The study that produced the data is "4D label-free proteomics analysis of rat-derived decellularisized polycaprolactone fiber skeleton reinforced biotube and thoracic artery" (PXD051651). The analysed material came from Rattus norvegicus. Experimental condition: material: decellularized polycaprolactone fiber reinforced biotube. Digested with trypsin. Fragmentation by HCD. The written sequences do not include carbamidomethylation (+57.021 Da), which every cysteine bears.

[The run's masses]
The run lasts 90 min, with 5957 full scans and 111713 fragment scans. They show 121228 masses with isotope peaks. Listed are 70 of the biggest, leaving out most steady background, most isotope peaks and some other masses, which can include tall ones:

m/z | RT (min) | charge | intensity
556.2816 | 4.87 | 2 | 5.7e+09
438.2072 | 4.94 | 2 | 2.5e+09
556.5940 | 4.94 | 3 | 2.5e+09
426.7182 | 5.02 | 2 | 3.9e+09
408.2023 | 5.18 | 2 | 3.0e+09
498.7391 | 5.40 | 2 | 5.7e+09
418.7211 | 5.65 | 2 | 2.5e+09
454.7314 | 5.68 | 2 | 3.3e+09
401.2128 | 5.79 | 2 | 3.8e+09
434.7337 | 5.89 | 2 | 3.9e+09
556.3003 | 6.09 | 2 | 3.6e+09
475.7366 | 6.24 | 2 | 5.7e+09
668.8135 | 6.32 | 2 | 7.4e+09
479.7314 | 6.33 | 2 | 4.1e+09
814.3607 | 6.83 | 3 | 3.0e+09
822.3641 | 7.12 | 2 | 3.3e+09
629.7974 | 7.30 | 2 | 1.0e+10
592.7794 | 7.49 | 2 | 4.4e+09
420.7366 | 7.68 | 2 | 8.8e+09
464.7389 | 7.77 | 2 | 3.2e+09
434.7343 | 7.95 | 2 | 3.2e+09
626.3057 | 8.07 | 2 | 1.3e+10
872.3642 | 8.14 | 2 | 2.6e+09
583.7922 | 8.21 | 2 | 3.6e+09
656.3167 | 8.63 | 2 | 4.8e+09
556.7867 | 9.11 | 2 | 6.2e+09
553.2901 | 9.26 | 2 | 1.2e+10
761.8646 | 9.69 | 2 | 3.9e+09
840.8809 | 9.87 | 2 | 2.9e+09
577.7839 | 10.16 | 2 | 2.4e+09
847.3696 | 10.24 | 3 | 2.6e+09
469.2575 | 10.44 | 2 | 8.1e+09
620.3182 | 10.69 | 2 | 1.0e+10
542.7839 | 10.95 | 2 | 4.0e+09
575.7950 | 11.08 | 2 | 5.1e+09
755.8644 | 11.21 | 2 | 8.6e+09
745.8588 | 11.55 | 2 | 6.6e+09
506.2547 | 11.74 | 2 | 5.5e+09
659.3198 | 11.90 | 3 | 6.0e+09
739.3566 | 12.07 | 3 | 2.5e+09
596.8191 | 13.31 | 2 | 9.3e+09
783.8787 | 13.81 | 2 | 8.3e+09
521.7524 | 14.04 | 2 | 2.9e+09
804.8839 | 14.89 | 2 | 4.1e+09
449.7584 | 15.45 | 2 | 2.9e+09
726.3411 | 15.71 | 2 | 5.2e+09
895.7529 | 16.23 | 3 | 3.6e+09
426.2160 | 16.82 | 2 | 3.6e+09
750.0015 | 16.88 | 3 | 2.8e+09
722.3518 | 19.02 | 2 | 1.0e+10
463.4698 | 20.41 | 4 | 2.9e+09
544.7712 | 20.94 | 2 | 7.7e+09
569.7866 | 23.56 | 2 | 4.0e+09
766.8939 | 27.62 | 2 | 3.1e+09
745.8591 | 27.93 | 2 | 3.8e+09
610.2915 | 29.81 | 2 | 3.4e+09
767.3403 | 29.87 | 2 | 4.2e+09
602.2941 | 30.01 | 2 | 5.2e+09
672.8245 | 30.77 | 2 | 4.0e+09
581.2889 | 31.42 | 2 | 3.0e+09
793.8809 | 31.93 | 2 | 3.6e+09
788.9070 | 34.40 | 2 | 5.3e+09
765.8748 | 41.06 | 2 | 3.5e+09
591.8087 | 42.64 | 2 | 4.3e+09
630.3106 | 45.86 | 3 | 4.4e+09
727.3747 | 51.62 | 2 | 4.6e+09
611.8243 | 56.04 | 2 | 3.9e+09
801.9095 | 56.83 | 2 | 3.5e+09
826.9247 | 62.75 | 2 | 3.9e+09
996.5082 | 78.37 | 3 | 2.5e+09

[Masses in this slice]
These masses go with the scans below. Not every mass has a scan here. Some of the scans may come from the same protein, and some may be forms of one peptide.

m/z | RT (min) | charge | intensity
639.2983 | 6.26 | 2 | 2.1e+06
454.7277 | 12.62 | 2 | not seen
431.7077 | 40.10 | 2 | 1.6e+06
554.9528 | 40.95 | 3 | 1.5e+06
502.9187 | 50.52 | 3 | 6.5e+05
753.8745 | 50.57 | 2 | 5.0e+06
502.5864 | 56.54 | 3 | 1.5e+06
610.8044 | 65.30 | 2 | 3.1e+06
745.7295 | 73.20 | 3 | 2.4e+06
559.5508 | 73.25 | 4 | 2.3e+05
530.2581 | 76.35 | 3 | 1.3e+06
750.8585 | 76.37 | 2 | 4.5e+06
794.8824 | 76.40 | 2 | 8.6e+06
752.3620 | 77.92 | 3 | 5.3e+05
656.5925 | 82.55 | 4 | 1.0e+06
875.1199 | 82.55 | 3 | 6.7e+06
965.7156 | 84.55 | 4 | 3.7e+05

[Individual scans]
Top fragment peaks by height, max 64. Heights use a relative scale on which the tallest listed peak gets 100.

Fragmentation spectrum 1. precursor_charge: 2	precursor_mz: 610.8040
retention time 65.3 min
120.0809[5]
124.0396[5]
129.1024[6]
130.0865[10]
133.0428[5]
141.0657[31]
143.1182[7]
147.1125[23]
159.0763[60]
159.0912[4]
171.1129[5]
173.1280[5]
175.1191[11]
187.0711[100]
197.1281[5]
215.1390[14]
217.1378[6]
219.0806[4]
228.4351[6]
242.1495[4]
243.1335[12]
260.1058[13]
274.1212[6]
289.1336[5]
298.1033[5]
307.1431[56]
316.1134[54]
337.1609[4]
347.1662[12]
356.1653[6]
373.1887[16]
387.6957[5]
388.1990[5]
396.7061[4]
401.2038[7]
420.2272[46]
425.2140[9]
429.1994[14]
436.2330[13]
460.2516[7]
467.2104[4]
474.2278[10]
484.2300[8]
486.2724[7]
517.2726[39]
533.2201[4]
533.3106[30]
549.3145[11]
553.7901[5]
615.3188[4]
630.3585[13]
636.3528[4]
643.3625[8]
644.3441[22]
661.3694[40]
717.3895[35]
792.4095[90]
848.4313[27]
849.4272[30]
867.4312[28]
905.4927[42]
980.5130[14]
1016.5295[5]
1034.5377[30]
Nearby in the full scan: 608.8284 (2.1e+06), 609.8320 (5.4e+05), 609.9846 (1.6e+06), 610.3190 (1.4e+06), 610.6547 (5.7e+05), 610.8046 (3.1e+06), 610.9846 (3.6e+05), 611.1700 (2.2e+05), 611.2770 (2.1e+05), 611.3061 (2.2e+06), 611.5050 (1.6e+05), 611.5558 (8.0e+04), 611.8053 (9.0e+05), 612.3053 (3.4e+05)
Potential peptides:
* GEELMQILCK - very strong, 99%
From: CD34 antigen (Predicted) (Cd34, A0A0G2K983)
Ions assigned:
187.0711 → b2
792.4095 → y6
159.0763 → a2
307.1431 → y2
316.1134 → b3
420.2272 → y3
905.4927 → y7
661.3694 → y5
533.3106 → y4
1034.5377 → y8
147.1125 → y1
644.3441 → y5-NH3
373.1887 → int(LMQ)
215.1390 → int(EL-CO)
429.1994 → b4
260.1058 → int(MQ)
243.1335 → int(EL)
130.0865 → y1-NH3
486.2724 → int(LMQI)
401.2038 → a4
129.1024 → y1-H2O
274.1212 → int(LC)
289.1336 → y2-H2O
298.1033 → b3-H2O
1016.5295 → y8-H2O
388.1990 → y6-NH3^2
133.0428 → imm C(cam)
396.7061 → y6^2
242.1495 → int(QI)
Likely interfering peptide: HAQVISSSGIMSLGIGDR/3 at m/z 609.98, with y1 175.1191, b3 337.1609, y3 347.1662, b4 436.2330, y4 460.2516, y5 517.2726, b5 549.3145, y6 630.3585, y7 717.3895, y8 848.4313, b9 867.4312, b10 980.5130

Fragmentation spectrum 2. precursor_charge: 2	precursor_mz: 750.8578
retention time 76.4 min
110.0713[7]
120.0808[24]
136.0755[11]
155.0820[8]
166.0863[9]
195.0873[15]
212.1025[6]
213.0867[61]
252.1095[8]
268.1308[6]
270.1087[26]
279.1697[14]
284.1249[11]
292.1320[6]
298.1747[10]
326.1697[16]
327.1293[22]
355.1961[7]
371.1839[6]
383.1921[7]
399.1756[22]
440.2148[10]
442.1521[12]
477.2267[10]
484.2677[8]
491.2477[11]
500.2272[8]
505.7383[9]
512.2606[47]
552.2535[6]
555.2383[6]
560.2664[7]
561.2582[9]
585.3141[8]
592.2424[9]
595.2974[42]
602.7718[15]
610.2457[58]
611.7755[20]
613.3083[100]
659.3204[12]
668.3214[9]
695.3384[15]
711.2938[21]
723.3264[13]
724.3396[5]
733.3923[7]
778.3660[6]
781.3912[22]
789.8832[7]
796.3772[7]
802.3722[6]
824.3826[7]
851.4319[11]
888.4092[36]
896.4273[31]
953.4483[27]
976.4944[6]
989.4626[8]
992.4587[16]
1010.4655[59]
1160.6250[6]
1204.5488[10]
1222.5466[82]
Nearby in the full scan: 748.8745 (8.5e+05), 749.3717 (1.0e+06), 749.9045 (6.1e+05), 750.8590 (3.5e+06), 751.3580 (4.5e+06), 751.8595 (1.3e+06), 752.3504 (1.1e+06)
Potential peptides:
* GHGFITPADGGPDIF - very strong, 99%
From: Calcium-regulated heat stable protein 1 (Carhsp1, Q9WU49)
Ions assigned:
613.3083 → b6
1222.5466 → b13
213.0867 → int(PD)
1010.4655 → b11
512.2606 → b5
595.2974 → b6-H2O
888.4092 → y9
896.4273 → b9
953.4483 → b10
270.1087 → int(GPD)
120.0808 → imm F
327.1293 → int(DGGP)
781.3912 → b8
399.1756 → b4
611.7755 → b13^2
992.4587 → b11-H2O
326.1697 → int(PDI)
602.7718 → b13-H2O^2
195.0873 → b2
279.1697 → y2
659.3204 → b14-H2O^2
284.1249 → int(PAD)
491.2477 → y4
1204.5488 → b13-H2O
477.2267 → b10^2
166.0863 → y1
505.7383 → b11^2
668.3214 → b14^2
585.3141 → a6
252.1095 → b3
484.2677 → a5
155.0820 → int(GP)
989.4626 → y10
110.0713 → imm H
383.1921 → int(GPDI)
371.1839 → a4
212.1025 → int(GGP)

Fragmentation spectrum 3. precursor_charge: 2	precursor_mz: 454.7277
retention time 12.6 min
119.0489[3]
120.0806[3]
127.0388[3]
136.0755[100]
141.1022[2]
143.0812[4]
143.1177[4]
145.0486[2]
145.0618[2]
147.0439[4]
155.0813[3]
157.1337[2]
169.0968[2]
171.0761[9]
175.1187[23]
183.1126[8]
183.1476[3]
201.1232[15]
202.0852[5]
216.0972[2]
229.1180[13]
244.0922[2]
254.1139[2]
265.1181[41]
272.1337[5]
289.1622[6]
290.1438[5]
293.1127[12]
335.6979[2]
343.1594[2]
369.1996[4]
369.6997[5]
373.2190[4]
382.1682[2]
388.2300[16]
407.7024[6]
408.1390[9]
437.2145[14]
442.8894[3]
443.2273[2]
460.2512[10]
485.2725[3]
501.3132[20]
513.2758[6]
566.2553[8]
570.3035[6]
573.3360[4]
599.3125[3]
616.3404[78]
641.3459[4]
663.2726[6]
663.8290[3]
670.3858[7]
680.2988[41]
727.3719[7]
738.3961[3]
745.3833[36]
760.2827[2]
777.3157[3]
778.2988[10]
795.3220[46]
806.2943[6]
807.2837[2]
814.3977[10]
Potential peptides:
* YEDIVNR - very strong, 99%
From: Neutrophilic granule protein (Predicted) (Ngp, A6I3E3)
Ions assigned:
136.0755 → imm Y
616.3404 → y5
265.1181 → a2
745.3833 → y6
175.1187 → y1
501.3132 → y4
388.2300 → y3
201.1232 → int(DI-CO)
229.1180 → int(DI)
293.1127 → b2
408.1390 → b3
727.3719 → y6-H2O
289.1622 → y2
272.1337 → y2-NH3
599.3125 → y5-NH3

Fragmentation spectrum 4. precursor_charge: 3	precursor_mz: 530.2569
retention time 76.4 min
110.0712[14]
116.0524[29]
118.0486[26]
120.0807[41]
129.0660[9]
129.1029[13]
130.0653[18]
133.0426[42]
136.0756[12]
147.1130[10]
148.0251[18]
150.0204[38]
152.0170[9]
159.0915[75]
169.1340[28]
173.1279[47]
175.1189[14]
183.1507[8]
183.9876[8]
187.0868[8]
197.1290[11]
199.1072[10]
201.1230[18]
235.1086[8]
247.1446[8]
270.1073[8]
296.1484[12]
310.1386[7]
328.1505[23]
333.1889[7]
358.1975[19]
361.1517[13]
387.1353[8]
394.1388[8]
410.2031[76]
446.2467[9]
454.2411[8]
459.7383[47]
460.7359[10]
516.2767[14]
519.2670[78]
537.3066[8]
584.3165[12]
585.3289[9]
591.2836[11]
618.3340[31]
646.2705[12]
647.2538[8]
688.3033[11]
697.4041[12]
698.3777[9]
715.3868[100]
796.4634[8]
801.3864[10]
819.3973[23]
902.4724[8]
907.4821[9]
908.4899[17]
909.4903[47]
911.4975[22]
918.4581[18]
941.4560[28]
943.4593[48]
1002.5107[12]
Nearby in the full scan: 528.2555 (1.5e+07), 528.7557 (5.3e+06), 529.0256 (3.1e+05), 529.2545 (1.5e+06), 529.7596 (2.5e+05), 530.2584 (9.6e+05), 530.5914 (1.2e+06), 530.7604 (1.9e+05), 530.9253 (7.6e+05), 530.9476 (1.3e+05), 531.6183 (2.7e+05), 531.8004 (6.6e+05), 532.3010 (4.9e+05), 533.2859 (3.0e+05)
Potential peptides:
* SLCPETWPVWTGR - very strong, 99%
From: Unconventional myosin-Ic (Myo1c, Q63355)
Ions assigned:
715.3868 → y6
519.2670 → y4
159.0915 → imm W
173.1279 → a2
133.0426 → imm C(cam)
618.3340 → y5
328.1505 → int(PET)
358.1975 → y6^2
201.1230 → b2
175.1189 → y1
361.1517 → b3
1002.5107 → y8
387.1353 → int(CPE)
310.1386 → int(PET-H2O)
333.1889 → y3

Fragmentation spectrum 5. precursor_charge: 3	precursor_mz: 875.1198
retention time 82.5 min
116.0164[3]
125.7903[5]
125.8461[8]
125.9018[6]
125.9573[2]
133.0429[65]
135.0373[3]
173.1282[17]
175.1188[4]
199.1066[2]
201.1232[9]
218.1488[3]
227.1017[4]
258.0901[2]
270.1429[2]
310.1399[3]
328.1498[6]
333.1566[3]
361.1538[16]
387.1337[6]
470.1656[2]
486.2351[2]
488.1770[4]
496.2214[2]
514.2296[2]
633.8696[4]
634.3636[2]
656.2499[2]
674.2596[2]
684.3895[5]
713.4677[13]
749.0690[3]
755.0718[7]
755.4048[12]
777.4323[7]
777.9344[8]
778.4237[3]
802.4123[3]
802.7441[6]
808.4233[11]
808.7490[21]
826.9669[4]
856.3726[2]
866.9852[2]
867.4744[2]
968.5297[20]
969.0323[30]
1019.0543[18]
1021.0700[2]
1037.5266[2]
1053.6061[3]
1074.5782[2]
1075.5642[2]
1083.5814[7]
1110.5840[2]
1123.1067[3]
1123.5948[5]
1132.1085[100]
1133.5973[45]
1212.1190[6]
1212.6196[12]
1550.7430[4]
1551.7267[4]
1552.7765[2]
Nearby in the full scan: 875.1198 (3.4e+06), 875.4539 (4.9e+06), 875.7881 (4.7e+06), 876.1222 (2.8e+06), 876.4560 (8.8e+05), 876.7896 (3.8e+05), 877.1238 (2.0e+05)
Against scan 4, the neutral mass is about 1034.59 Da heavier. Shared peaks include scan 4's b2, b3 and y1.
Potential peptides:
* SLCPETWPVWTGRPQDGVAVLVR - very strong, 99%
From: Unconventional myosin-Ic (Myo1c, Q63355)
Ions assigned:
1132.1085 → y20^2
133.0429 → imm C(cam)
969.0323 → y17^2 iso1
968.5297 → y17^2
1019.0543 → y18^2
173.1282 → a2
361.1538 → b3
713.4677 → y7
755.4048 → y20^3 iso1
1212.6196 → y21^2 iso1
201.1232 → b2
777.9344 → y14^2 iso1
755.0718 → y20^3
1083.5814 → y19^2
777.4323 → y14^2
328.1498 → int(PET)
1212.1190 → y21^2
387.1337 → int(CPE)
684.3895 → y13^2
1123.5948 → y20-NH3^2
175.1188 → y1
227.1017 → int(PE)
633.8696 → y12^2
826.9669 → y15^2
310.1399 → int(PET-H2O)
333.1566 → a3
1123.1067 → y20-H2O^2
1053.6061 → y10
856.3726 → b7-H2O
199.1066 → int(PE-CO)
258.0901 → int(CP)
514.2296 → int(PETW)
866.9852 → y16-NH3^2
1074.5782 → y19-H2O^2

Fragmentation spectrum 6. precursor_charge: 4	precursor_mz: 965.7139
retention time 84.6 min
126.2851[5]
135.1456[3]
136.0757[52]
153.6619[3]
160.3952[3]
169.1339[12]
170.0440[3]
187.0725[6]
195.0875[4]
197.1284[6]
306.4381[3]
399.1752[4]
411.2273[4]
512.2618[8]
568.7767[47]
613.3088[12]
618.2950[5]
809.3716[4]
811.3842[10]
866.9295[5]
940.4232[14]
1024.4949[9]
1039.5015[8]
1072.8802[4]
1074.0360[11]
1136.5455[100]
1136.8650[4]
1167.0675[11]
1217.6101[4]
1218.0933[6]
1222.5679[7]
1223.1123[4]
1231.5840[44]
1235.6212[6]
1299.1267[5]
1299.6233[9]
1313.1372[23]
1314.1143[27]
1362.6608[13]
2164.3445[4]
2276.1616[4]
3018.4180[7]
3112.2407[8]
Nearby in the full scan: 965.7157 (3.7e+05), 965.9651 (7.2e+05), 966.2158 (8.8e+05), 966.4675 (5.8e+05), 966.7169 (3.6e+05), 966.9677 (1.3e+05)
Relative to scan 2, the neutral mass is about 2359.13 Da heavier. Shared peaks include that scan's b2, b4, b5, b6 and b13.
Potential peptides:
* GHGFITPADGGPDIFLHISDVEGEYVPVEGDEVTYK - strong, 90%
From: Calcium-regulated heat stable protein 1 (Carhsp1, Q9WU49)
Ions assigned:
1136.5455 → y10
136.0757 → imm Y
568.7767 → y10^2
1231.5840 → b24^2
1313.1372 → b25^2
940.4232 → y8
1362.6608 → b26^2
169.1339 → int(VP-CO)
613.3088 → b6
1074.0360 → b21^2
1167.0675 → b23^2
811.3842 → y7
1024.4949 → b20^2
512.2618 → b5
1039.5015 → y9
1222.5679 → b13
1235.6212 → y11
197.1284 → int(VP)
187.0725 → int(AD)
866.9295 → b17^2
195.0875 → b2
1217.6101 → y11-H2O
399.1752 → b4
411.2273 → y3

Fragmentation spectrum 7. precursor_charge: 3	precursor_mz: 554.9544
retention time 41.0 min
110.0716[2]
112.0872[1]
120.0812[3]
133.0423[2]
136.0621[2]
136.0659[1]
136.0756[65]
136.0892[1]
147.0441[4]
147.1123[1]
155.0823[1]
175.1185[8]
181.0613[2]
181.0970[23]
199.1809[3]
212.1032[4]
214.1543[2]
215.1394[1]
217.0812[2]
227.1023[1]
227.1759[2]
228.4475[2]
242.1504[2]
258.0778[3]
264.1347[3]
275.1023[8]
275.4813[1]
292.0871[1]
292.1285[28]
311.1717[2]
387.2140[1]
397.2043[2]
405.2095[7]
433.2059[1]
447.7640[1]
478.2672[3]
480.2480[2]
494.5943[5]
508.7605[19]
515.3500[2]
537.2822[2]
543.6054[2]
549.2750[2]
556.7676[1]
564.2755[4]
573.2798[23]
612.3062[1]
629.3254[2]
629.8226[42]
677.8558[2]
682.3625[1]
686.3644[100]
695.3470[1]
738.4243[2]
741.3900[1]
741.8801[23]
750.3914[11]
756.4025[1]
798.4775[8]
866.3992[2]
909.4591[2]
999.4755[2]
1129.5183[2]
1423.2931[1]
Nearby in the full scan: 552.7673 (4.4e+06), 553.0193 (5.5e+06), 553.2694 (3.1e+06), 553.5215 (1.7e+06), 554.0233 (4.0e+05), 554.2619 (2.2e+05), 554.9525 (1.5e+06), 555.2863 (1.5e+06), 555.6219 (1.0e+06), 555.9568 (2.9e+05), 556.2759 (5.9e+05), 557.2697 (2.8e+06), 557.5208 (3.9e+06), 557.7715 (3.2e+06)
Potential peptides:
* YQLLEGGEEEALRR - very strong, 99%
From: Unconventional myosin-Ic (Myo1c, Q63355)
Ions assigned:
686.3644 → y12^2
136.0756 → imm Y
629.8226 → y11^2
292.1285 → b2
741.8801 → y13-NH3^2
573.2798 → y10^2
508.7605 → y9^2
750.3914 → y13^2
175.1185 → y1
275.1023 → b2-NH3
405.2095 → b3
564.2755 → y10-H2O^2
199.1809 → int(LL-CO)
264.1347 → a2
242.1504 → int(QL)
549.2750 → precursor-NH3^3
480.2480 → y8^2
227.1759 → int(LL)
677.8558 → y12-NH3^2
214.1543 → int(QL-CO)
999.4755 → y9-NH3
629.3254 → b5-H2O
387.2140 → y6^2
741.3900 → y13-H2O^2
756.4025 → y6-NH3
112.0872 → imm R-NH3

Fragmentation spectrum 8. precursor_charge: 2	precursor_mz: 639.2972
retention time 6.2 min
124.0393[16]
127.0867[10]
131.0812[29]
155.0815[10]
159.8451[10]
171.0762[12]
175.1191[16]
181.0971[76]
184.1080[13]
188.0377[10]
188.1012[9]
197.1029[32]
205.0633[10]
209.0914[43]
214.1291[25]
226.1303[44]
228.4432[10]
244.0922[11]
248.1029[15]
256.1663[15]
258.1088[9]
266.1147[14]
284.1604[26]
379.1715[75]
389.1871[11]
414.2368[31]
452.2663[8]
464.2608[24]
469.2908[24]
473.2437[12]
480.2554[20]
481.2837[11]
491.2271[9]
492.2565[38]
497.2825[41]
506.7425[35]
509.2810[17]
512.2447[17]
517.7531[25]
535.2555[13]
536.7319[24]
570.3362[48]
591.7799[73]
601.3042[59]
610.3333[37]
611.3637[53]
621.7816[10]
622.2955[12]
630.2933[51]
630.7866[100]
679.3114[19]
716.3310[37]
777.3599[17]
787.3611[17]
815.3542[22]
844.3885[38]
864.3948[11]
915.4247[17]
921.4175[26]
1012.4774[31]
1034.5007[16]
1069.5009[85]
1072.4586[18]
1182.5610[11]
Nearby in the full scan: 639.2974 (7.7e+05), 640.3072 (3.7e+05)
Potential peptides:
* QDLGSHQSYSR - very strong, 99%
From: CD34 antigen (Predicted) (Cd34, A0A0G2K983)
Ions assigned:
630.7866 → precursor-NH3^2
630.2933 → precursor-H2O^2
921.4175 → y8
517.7531 → y9^2
777.3599 → y6
512.2447 → y4
1034.5007 → y9
175.1191 → y1
622.2955 → y5-H2O
244.0922 → b2
864.3948 → y7
389.1871 → y6^2

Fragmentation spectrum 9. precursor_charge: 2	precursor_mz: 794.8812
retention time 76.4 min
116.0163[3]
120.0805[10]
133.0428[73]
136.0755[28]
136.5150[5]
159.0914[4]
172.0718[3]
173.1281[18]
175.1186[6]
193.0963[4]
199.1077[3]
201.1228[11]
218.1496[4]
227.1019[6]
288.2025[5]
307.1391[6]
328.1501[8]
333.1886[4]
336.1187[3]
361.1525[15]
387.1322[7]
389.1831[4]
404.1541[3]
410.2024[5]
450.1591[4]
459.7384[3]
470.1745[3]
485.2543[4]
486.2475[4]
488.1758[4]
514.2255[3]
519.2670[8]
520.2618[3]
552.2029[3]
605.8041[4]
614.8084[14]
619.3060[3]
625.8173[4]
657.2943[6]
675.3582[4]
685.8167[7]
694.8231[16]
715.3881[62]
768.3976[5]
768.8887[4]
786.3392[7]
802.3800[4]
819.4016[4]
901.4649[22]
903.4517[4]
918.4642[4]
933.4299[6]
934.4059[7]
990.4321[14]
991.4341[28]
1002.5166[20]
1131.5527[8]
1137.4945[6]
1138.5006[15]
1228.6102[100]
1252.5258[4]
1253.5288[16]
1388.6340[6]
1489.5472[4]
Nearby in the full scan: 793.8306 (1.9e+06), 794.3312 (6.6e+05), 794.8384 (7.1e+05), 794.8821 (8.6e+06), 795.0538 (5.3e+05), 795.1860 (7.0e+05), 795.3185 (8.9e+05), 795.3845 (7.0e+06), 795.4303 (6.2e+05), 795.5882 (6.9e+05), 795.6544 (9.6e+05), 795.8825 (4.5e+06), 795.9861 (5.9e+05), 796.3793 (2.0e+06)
The same neutral mass as scan 4, at another charge and at about the same time. The peaks in common include scan 4's b2, b3, y1, y3, y4, y6 and y8.
Potential peptides:
* SLCPETWPVWTGR - very strong, 99%
From: Unconventional myosin-Ic (Myo1c, Q63355)
Ions assigned:
1228.6102 → y10
133.0428 → imm C(cam)
715.3881 → y6
901.4649 → y7
1002.5166 → y8
173.1281 → a2
694.8231 → y11^2
361.1525 → b3
614.8084 → y10^2
201.1228 → b2
519.2670 → y4
328.1501 → int(PET)
1131.5527 → y9
387.1322 → int(CPE)
685.8167 → y11-H2O^2
227.1019 → int(PE)
175.1186 → y1
1388.6340 → y11
605.8041 → y10-H2O^2
333.1886 → y3
159.0914 → imm W
514.2255 → int(PETW)
199.1077 → int(PE-CO)

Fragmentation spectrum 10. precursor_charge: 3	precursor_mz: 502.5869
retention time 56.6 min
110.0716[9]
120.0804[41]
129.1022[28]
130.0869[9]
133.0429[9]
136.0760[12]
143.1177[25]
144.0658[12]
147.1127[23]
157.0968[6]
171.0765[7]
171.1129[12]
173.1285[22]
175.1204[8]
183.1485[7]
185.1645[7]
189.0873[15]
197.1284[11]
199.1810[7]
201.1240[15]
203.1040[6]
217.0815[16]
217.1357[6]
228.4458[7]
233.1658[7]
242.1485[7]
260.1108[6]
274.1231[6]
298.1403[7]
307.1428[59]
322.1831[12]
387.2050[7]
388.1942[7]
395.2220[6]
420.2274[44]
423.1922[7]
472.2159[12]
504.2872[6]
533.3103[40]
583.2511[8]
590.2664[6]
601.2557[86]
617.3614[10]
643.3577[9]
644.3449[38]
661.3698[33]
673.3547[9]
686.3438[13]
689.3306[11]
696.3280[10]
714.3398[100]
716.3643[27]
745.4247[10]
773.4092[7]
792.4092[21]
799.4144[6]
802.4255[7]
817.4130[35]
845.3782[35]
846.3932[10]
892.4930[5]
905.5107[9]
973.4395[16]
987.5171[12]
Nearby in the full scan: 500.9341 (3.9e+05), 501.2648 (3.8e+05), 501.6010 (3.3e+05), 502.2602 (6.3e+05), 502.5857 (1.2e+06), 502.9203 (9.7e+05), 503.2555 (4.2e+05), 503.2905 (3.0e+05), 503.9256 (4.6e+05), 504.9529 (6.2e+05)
Relative to scan 1, this peptide measures about 285.15 Da heavier. Shared peaks include scan 1's y1, y2, y3, y4, y5 and y6. Moved by the same mass: scan 1's b2 to 472.2159 (b4 here), b3 to 601.2557 (b5 here), b4 to 714.3398 (b6 here).
Potential peptides:
* ERGEELMQILCK - very strong, 99%
From: CD34 antigen (Predicted) (Cd34, A0A0G2K983)
Ions assigned:
714.3398 → b6
601.2557 → b5
307.1428 → y2
420.2274 → y3
533.3103 → y4
644.3449 → y5-NH3
845.3782 → b7
661.3698 → y5
129.1022 → y1-H2O
147.1127 → y1
792.4092 → y6
973.4395 → b8
686.3438 → a6
472.2159 → b4
696.3280 → b6-H2O
133.0429 → imm C(cam)
130.0869 → y1-NH3
583.2511 → b5-H2O
242.1485 → int(QI)
387.2050 → int(ILC)
388.1942 → y6-NH3^2
423.1922 → b7^2
274.1231 → int(LC)

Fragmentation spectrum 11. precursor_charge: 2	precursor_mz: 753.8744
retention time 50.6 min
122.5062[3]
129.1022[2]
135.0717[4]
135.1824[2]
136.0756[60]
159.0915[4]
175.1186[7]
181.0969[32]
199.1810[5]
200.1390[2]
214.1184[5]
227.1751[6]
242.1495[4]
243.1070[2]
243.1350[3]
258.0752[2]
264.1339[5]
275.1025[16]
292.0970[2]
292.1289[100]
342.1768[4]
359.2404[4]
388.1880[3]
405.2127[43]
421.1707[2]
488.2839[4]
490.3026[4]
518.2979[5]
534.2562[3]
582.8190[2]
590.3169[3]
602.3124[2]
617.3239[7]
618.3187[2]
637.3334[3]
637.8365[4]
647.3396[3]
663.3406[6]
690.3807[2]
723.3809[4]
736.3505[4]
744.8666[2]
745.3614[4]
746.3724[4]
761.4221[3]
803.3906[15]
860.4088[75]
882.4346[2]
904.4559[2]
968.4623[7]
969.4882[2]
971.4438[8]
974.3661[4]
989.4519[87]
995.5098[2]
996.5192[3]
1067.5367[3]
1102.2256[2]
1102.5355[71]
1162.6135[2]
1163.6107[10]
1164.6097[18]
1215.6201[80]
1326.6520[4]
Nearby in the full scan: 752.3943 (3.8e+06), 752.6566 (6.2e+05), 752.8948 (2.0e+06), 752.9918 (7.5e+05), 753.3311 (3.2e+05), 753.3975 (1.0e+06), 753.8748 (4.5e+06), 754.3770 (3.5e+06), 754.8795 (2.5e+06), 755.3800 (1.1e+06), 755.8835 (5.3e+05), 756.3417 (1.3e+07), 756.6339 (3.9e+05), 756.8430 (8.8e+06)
Compared with scan 7, the neutral mass is about 156.11 Da lighter. Recurring here: that scan's b2, b3 and y1.
Potential peptides:
* YQLLEGGEEEALR - very strong, 99%
From: Unconventional myosin-Ic (Myo1c, Q63355)
Ions assigned:
292.1289 → b2
989.4519 → y9
1215.6201 → y11
860.4088 → y8
1102.5355 → y10
136.0756 → imm Y
405.2127 → b3
275.1025 → b2-NH3
803.3906 → y7
971.4438 → y9-H2O
175.1186 → y1
617.3239 → y5
663.3406 → y12-H2O^2
227.1751 → int(LL)
264.1339 → a2
199.1810 → int(LL-CO)
518.2979 → b4
1326.6520 → y12-NH3
746.3724 → y6
745.3614 → precursor-NH3^2
490.3026 → a4
359.2404 → y3
488.2839 → y4
242.1495 → int(QL)
243.1350 → int(LE)
388.1880 → b3-NH3
647.3396 → b5
744.8666 → precursor-H2O^2

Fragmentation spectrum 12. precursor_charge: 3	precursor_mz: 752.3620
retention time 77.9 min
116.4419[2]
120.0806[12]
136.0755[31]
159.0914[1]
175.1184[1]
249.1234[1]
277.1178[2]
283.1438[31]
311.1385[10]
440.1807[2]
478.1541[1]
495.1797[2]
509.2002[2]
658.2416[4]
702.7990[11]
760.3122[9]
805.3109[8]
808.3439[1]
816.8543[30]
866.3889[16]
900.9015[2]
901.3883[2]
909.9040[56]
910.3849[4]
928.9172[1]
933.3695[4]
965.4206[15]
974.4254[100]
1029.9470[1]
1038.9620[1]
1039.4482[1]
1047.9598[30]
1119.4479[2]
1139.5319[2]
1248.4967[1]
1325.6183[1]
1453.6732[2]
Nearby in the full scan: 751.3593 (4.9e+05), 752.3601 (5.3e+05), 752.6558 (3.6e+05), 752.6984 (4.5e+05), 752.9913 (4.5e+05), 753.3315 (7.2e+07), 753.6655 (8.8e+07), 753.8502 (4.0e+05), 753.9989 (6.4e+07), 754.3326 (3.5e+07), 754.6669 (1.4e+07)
Potential peptides:
* GNHDVYNIPSLESITNYYR - weak, 60%
* none of these - weak, 40%
From: Transmembrane protein 62 (Tmem62, A0A8I6A4E5), if the peptide is right
Ions assigned:
136.0755 → imm Y
175.1184 → y1
1325.6183 → y11-NH3
Likely interfering peptide: YFESVLDREWQFYCCR/3 at m/z 753.33, with b2 311.1385, b3 440.1807, y3 495.1797, y4 658.2416, y5 805.3109, y6 933.3695, y7 1119.4479, b9 1139.5319, y8 1248.4967, b11 1453.6732

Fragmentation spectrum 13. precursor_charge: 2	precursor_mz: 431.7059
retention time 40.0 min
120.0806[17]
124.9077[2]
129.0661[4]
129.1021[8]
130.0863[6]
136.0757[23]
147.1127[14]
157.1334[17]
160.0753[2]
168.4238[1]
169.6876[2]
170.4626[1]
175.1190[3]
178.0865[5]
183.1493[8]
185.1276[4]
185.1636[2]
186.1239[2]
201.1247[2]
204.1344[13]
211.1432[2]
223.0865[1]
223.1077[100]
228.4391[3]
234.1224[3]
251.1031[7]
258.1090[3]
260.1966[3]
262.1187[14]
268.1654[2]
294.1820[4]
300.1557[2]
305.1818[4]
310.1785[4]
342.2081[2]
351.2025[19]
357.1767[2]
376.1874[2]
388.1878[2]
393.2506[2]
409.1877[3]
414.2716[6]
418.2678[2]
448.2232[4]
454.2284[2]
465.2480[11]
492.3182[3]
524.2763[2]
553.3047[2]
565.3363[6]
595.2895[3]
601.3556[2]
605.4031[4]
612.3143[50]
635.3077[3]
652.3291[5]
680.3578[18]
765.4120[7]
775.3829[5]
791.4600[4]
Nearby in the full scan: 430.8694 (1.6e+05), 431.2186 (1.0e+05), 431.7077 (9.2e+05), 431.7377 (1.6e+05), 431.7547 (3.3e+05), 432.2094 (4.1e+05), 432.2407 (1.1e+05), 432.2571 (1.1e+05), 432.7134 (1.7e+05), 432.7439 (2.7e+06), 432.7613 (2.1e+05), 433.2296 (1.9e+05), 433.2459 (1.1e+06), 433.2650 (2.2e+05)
Potential peptides:
* SYFNFGK - strong, 90%
From: Transmembrane protein 87A (Predicted) (Tmem87a, A6HPI7)
Ions assigned:
223.1077 → a2
612.3143 → y5
136.0757 → imm Y
351.2025 → y3
120.0806 → imm F
262.1187 → int(FN)
147.1127 → y1
204.1344 → y2
465.2480 → y4
129.1021 → y1-H2O
251.1031 → b2
130.0863 → y1-NH3
775.3829 → y6
448.2232 → y4-NH3
409.1877 → int(FNF)
234.1224 → int(FN-CO)
595.2895 → y5-NH3
186.1239 → y2-H2O

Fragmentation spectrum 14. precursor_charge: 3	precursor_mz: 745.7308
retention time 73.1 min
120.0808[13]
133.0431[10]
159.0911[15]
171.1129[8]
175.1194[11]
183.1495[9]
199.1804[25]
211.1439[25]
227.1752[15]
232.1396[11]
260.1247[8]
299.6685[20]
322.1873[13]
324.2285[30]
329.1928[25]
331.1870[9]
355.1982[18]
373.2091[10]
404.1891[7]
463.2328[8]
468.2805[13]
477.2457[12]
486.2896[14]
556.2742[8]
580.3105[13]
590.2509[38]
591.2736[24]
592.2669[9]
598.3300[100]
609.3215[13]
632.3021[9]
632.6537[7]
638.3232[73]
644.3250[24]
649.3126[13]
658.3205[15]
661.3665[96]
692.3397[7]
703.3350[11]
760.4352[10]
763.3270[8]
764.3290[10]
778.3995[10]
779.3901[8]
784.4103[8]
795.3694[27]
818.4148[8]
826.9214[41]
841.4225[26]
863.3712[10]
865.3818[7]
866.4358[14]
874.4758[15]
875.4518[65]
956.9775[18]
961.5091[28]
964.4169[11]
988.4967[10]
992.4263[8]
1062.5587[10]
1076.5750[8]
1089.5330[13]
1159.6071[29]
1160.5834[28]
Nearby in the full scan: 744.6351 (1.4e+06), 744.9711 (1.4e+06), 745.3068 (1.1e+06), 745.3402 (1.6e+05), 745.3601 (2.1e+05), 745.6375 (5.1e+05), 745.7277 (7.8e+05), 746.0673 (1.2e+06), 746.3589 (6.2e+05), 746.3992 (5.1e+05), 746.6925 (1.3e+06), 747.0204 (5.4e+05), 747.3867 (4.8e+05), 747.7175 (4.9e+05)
Potential peptides:
* LLSATPPPGQNPTSNVPLEFR - very strong, 99%
From: Neutrophilic granule protein (Predicted) (Ngp, A6I3E3)
Ions assigned:
661.3665 → y5
875.4518 → y16^2
826.9214 → y15^2
1159.6071 → y10
961.5091 → y8
199.1804 → a2
874.4758 → y7
227.1752 → b2
486.2896 → b5
866.4358 → y16-H2O^2
580.3105 → y10^2
120.0808 → imm F
468.2805 → b5-H2O
322.1873 → y2
477.2457 → int(PPPGQ)
175.1194 → y1
778.3995 → y14^2
1062.5587 → y9
760.4352 → y6
373.2091 → int(LSAT)
331.1870 → y5^2
1076.5750 → b11
818.4148 → y15-NH3^2
260.1247 → int(SAT)

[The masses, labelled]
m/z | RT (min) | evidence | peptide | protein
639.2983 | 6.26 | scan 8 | QDLGSHQSYSR | Cd34
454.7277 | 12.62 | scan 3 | YEDIVNR | Ngp
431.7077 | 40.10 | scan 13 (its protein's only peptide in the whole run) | SYFNFGK | Tmem87a (rests on one peptide)
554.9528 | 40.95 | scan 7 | YQLLEGGEEEALRR | Myo1c
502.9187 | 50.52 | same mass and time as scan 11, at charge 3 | YQLLEGGEEEALR | Myo1c
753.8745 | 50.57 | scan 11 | YQLLEGGEEEALR | Myo1c
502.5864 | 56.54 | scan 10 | ERGEELMQILCK | Cd34
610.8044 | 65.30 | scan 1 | GEELMQILCK | Cd34
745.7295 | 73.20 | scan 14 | LLSATPPPGQNPTSNVPLEFR | Ngp
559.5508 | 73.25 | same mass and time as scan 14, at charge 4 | LLSATPPPGQNPTSNVPLEFR | Ngp
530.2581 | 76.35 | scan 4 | SLCPETWPVWTGR | Myo1c
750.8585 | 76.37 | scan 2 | GHGFITPADGGPDIF | Carhsp1
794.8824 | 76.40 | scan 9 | SLCPETWPVWTGR | Myo1c
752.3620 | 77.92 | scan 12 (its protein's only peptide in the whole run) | GNHDVYNIPSLESITNYYR (uncertain) | Tmem62, if the peptide is right (rests on one peptide)
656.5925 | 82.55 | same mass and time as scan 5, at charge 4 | SLCPETWPVWTGRPQDGVAVLVR | Myo1c
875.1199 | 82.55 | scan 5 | SLCPETWPVWTGRPQDGVAVLVR | Myo1c
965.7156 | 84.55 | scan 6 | GHGFITPADGGPDIFLHISDVEGEYVPVEGDEVTYK | Carhsp1

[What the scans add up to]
- Scans 1, 8 and 10: 3 peptides of CD34 antigen (Predicted) (Cd34, A0A0G2K983). These scans cover residues 206-217 and 279-289 of its 386 residues.
- Scans 2 and 6: 2 peptides of Calcium-regulated heat stable protein 1 (Carhsp1, Q9WU49). These scans cover residues 75-110 of its 147 residues.
- Scans 3 and 14: 2 peptides of Neutrophilic granule protein (Predicted) (Ngp, A6I3E3). These scans cover residues 27-33 and 50-70 of its 168 residues.
- Scans 4, 5, 7, 9 and 11: 4 peptides of Unconventional myosin-Ic (Myo1c, Q63355). These scans cover residues 222-235 and 658-680 of its 1044 residues.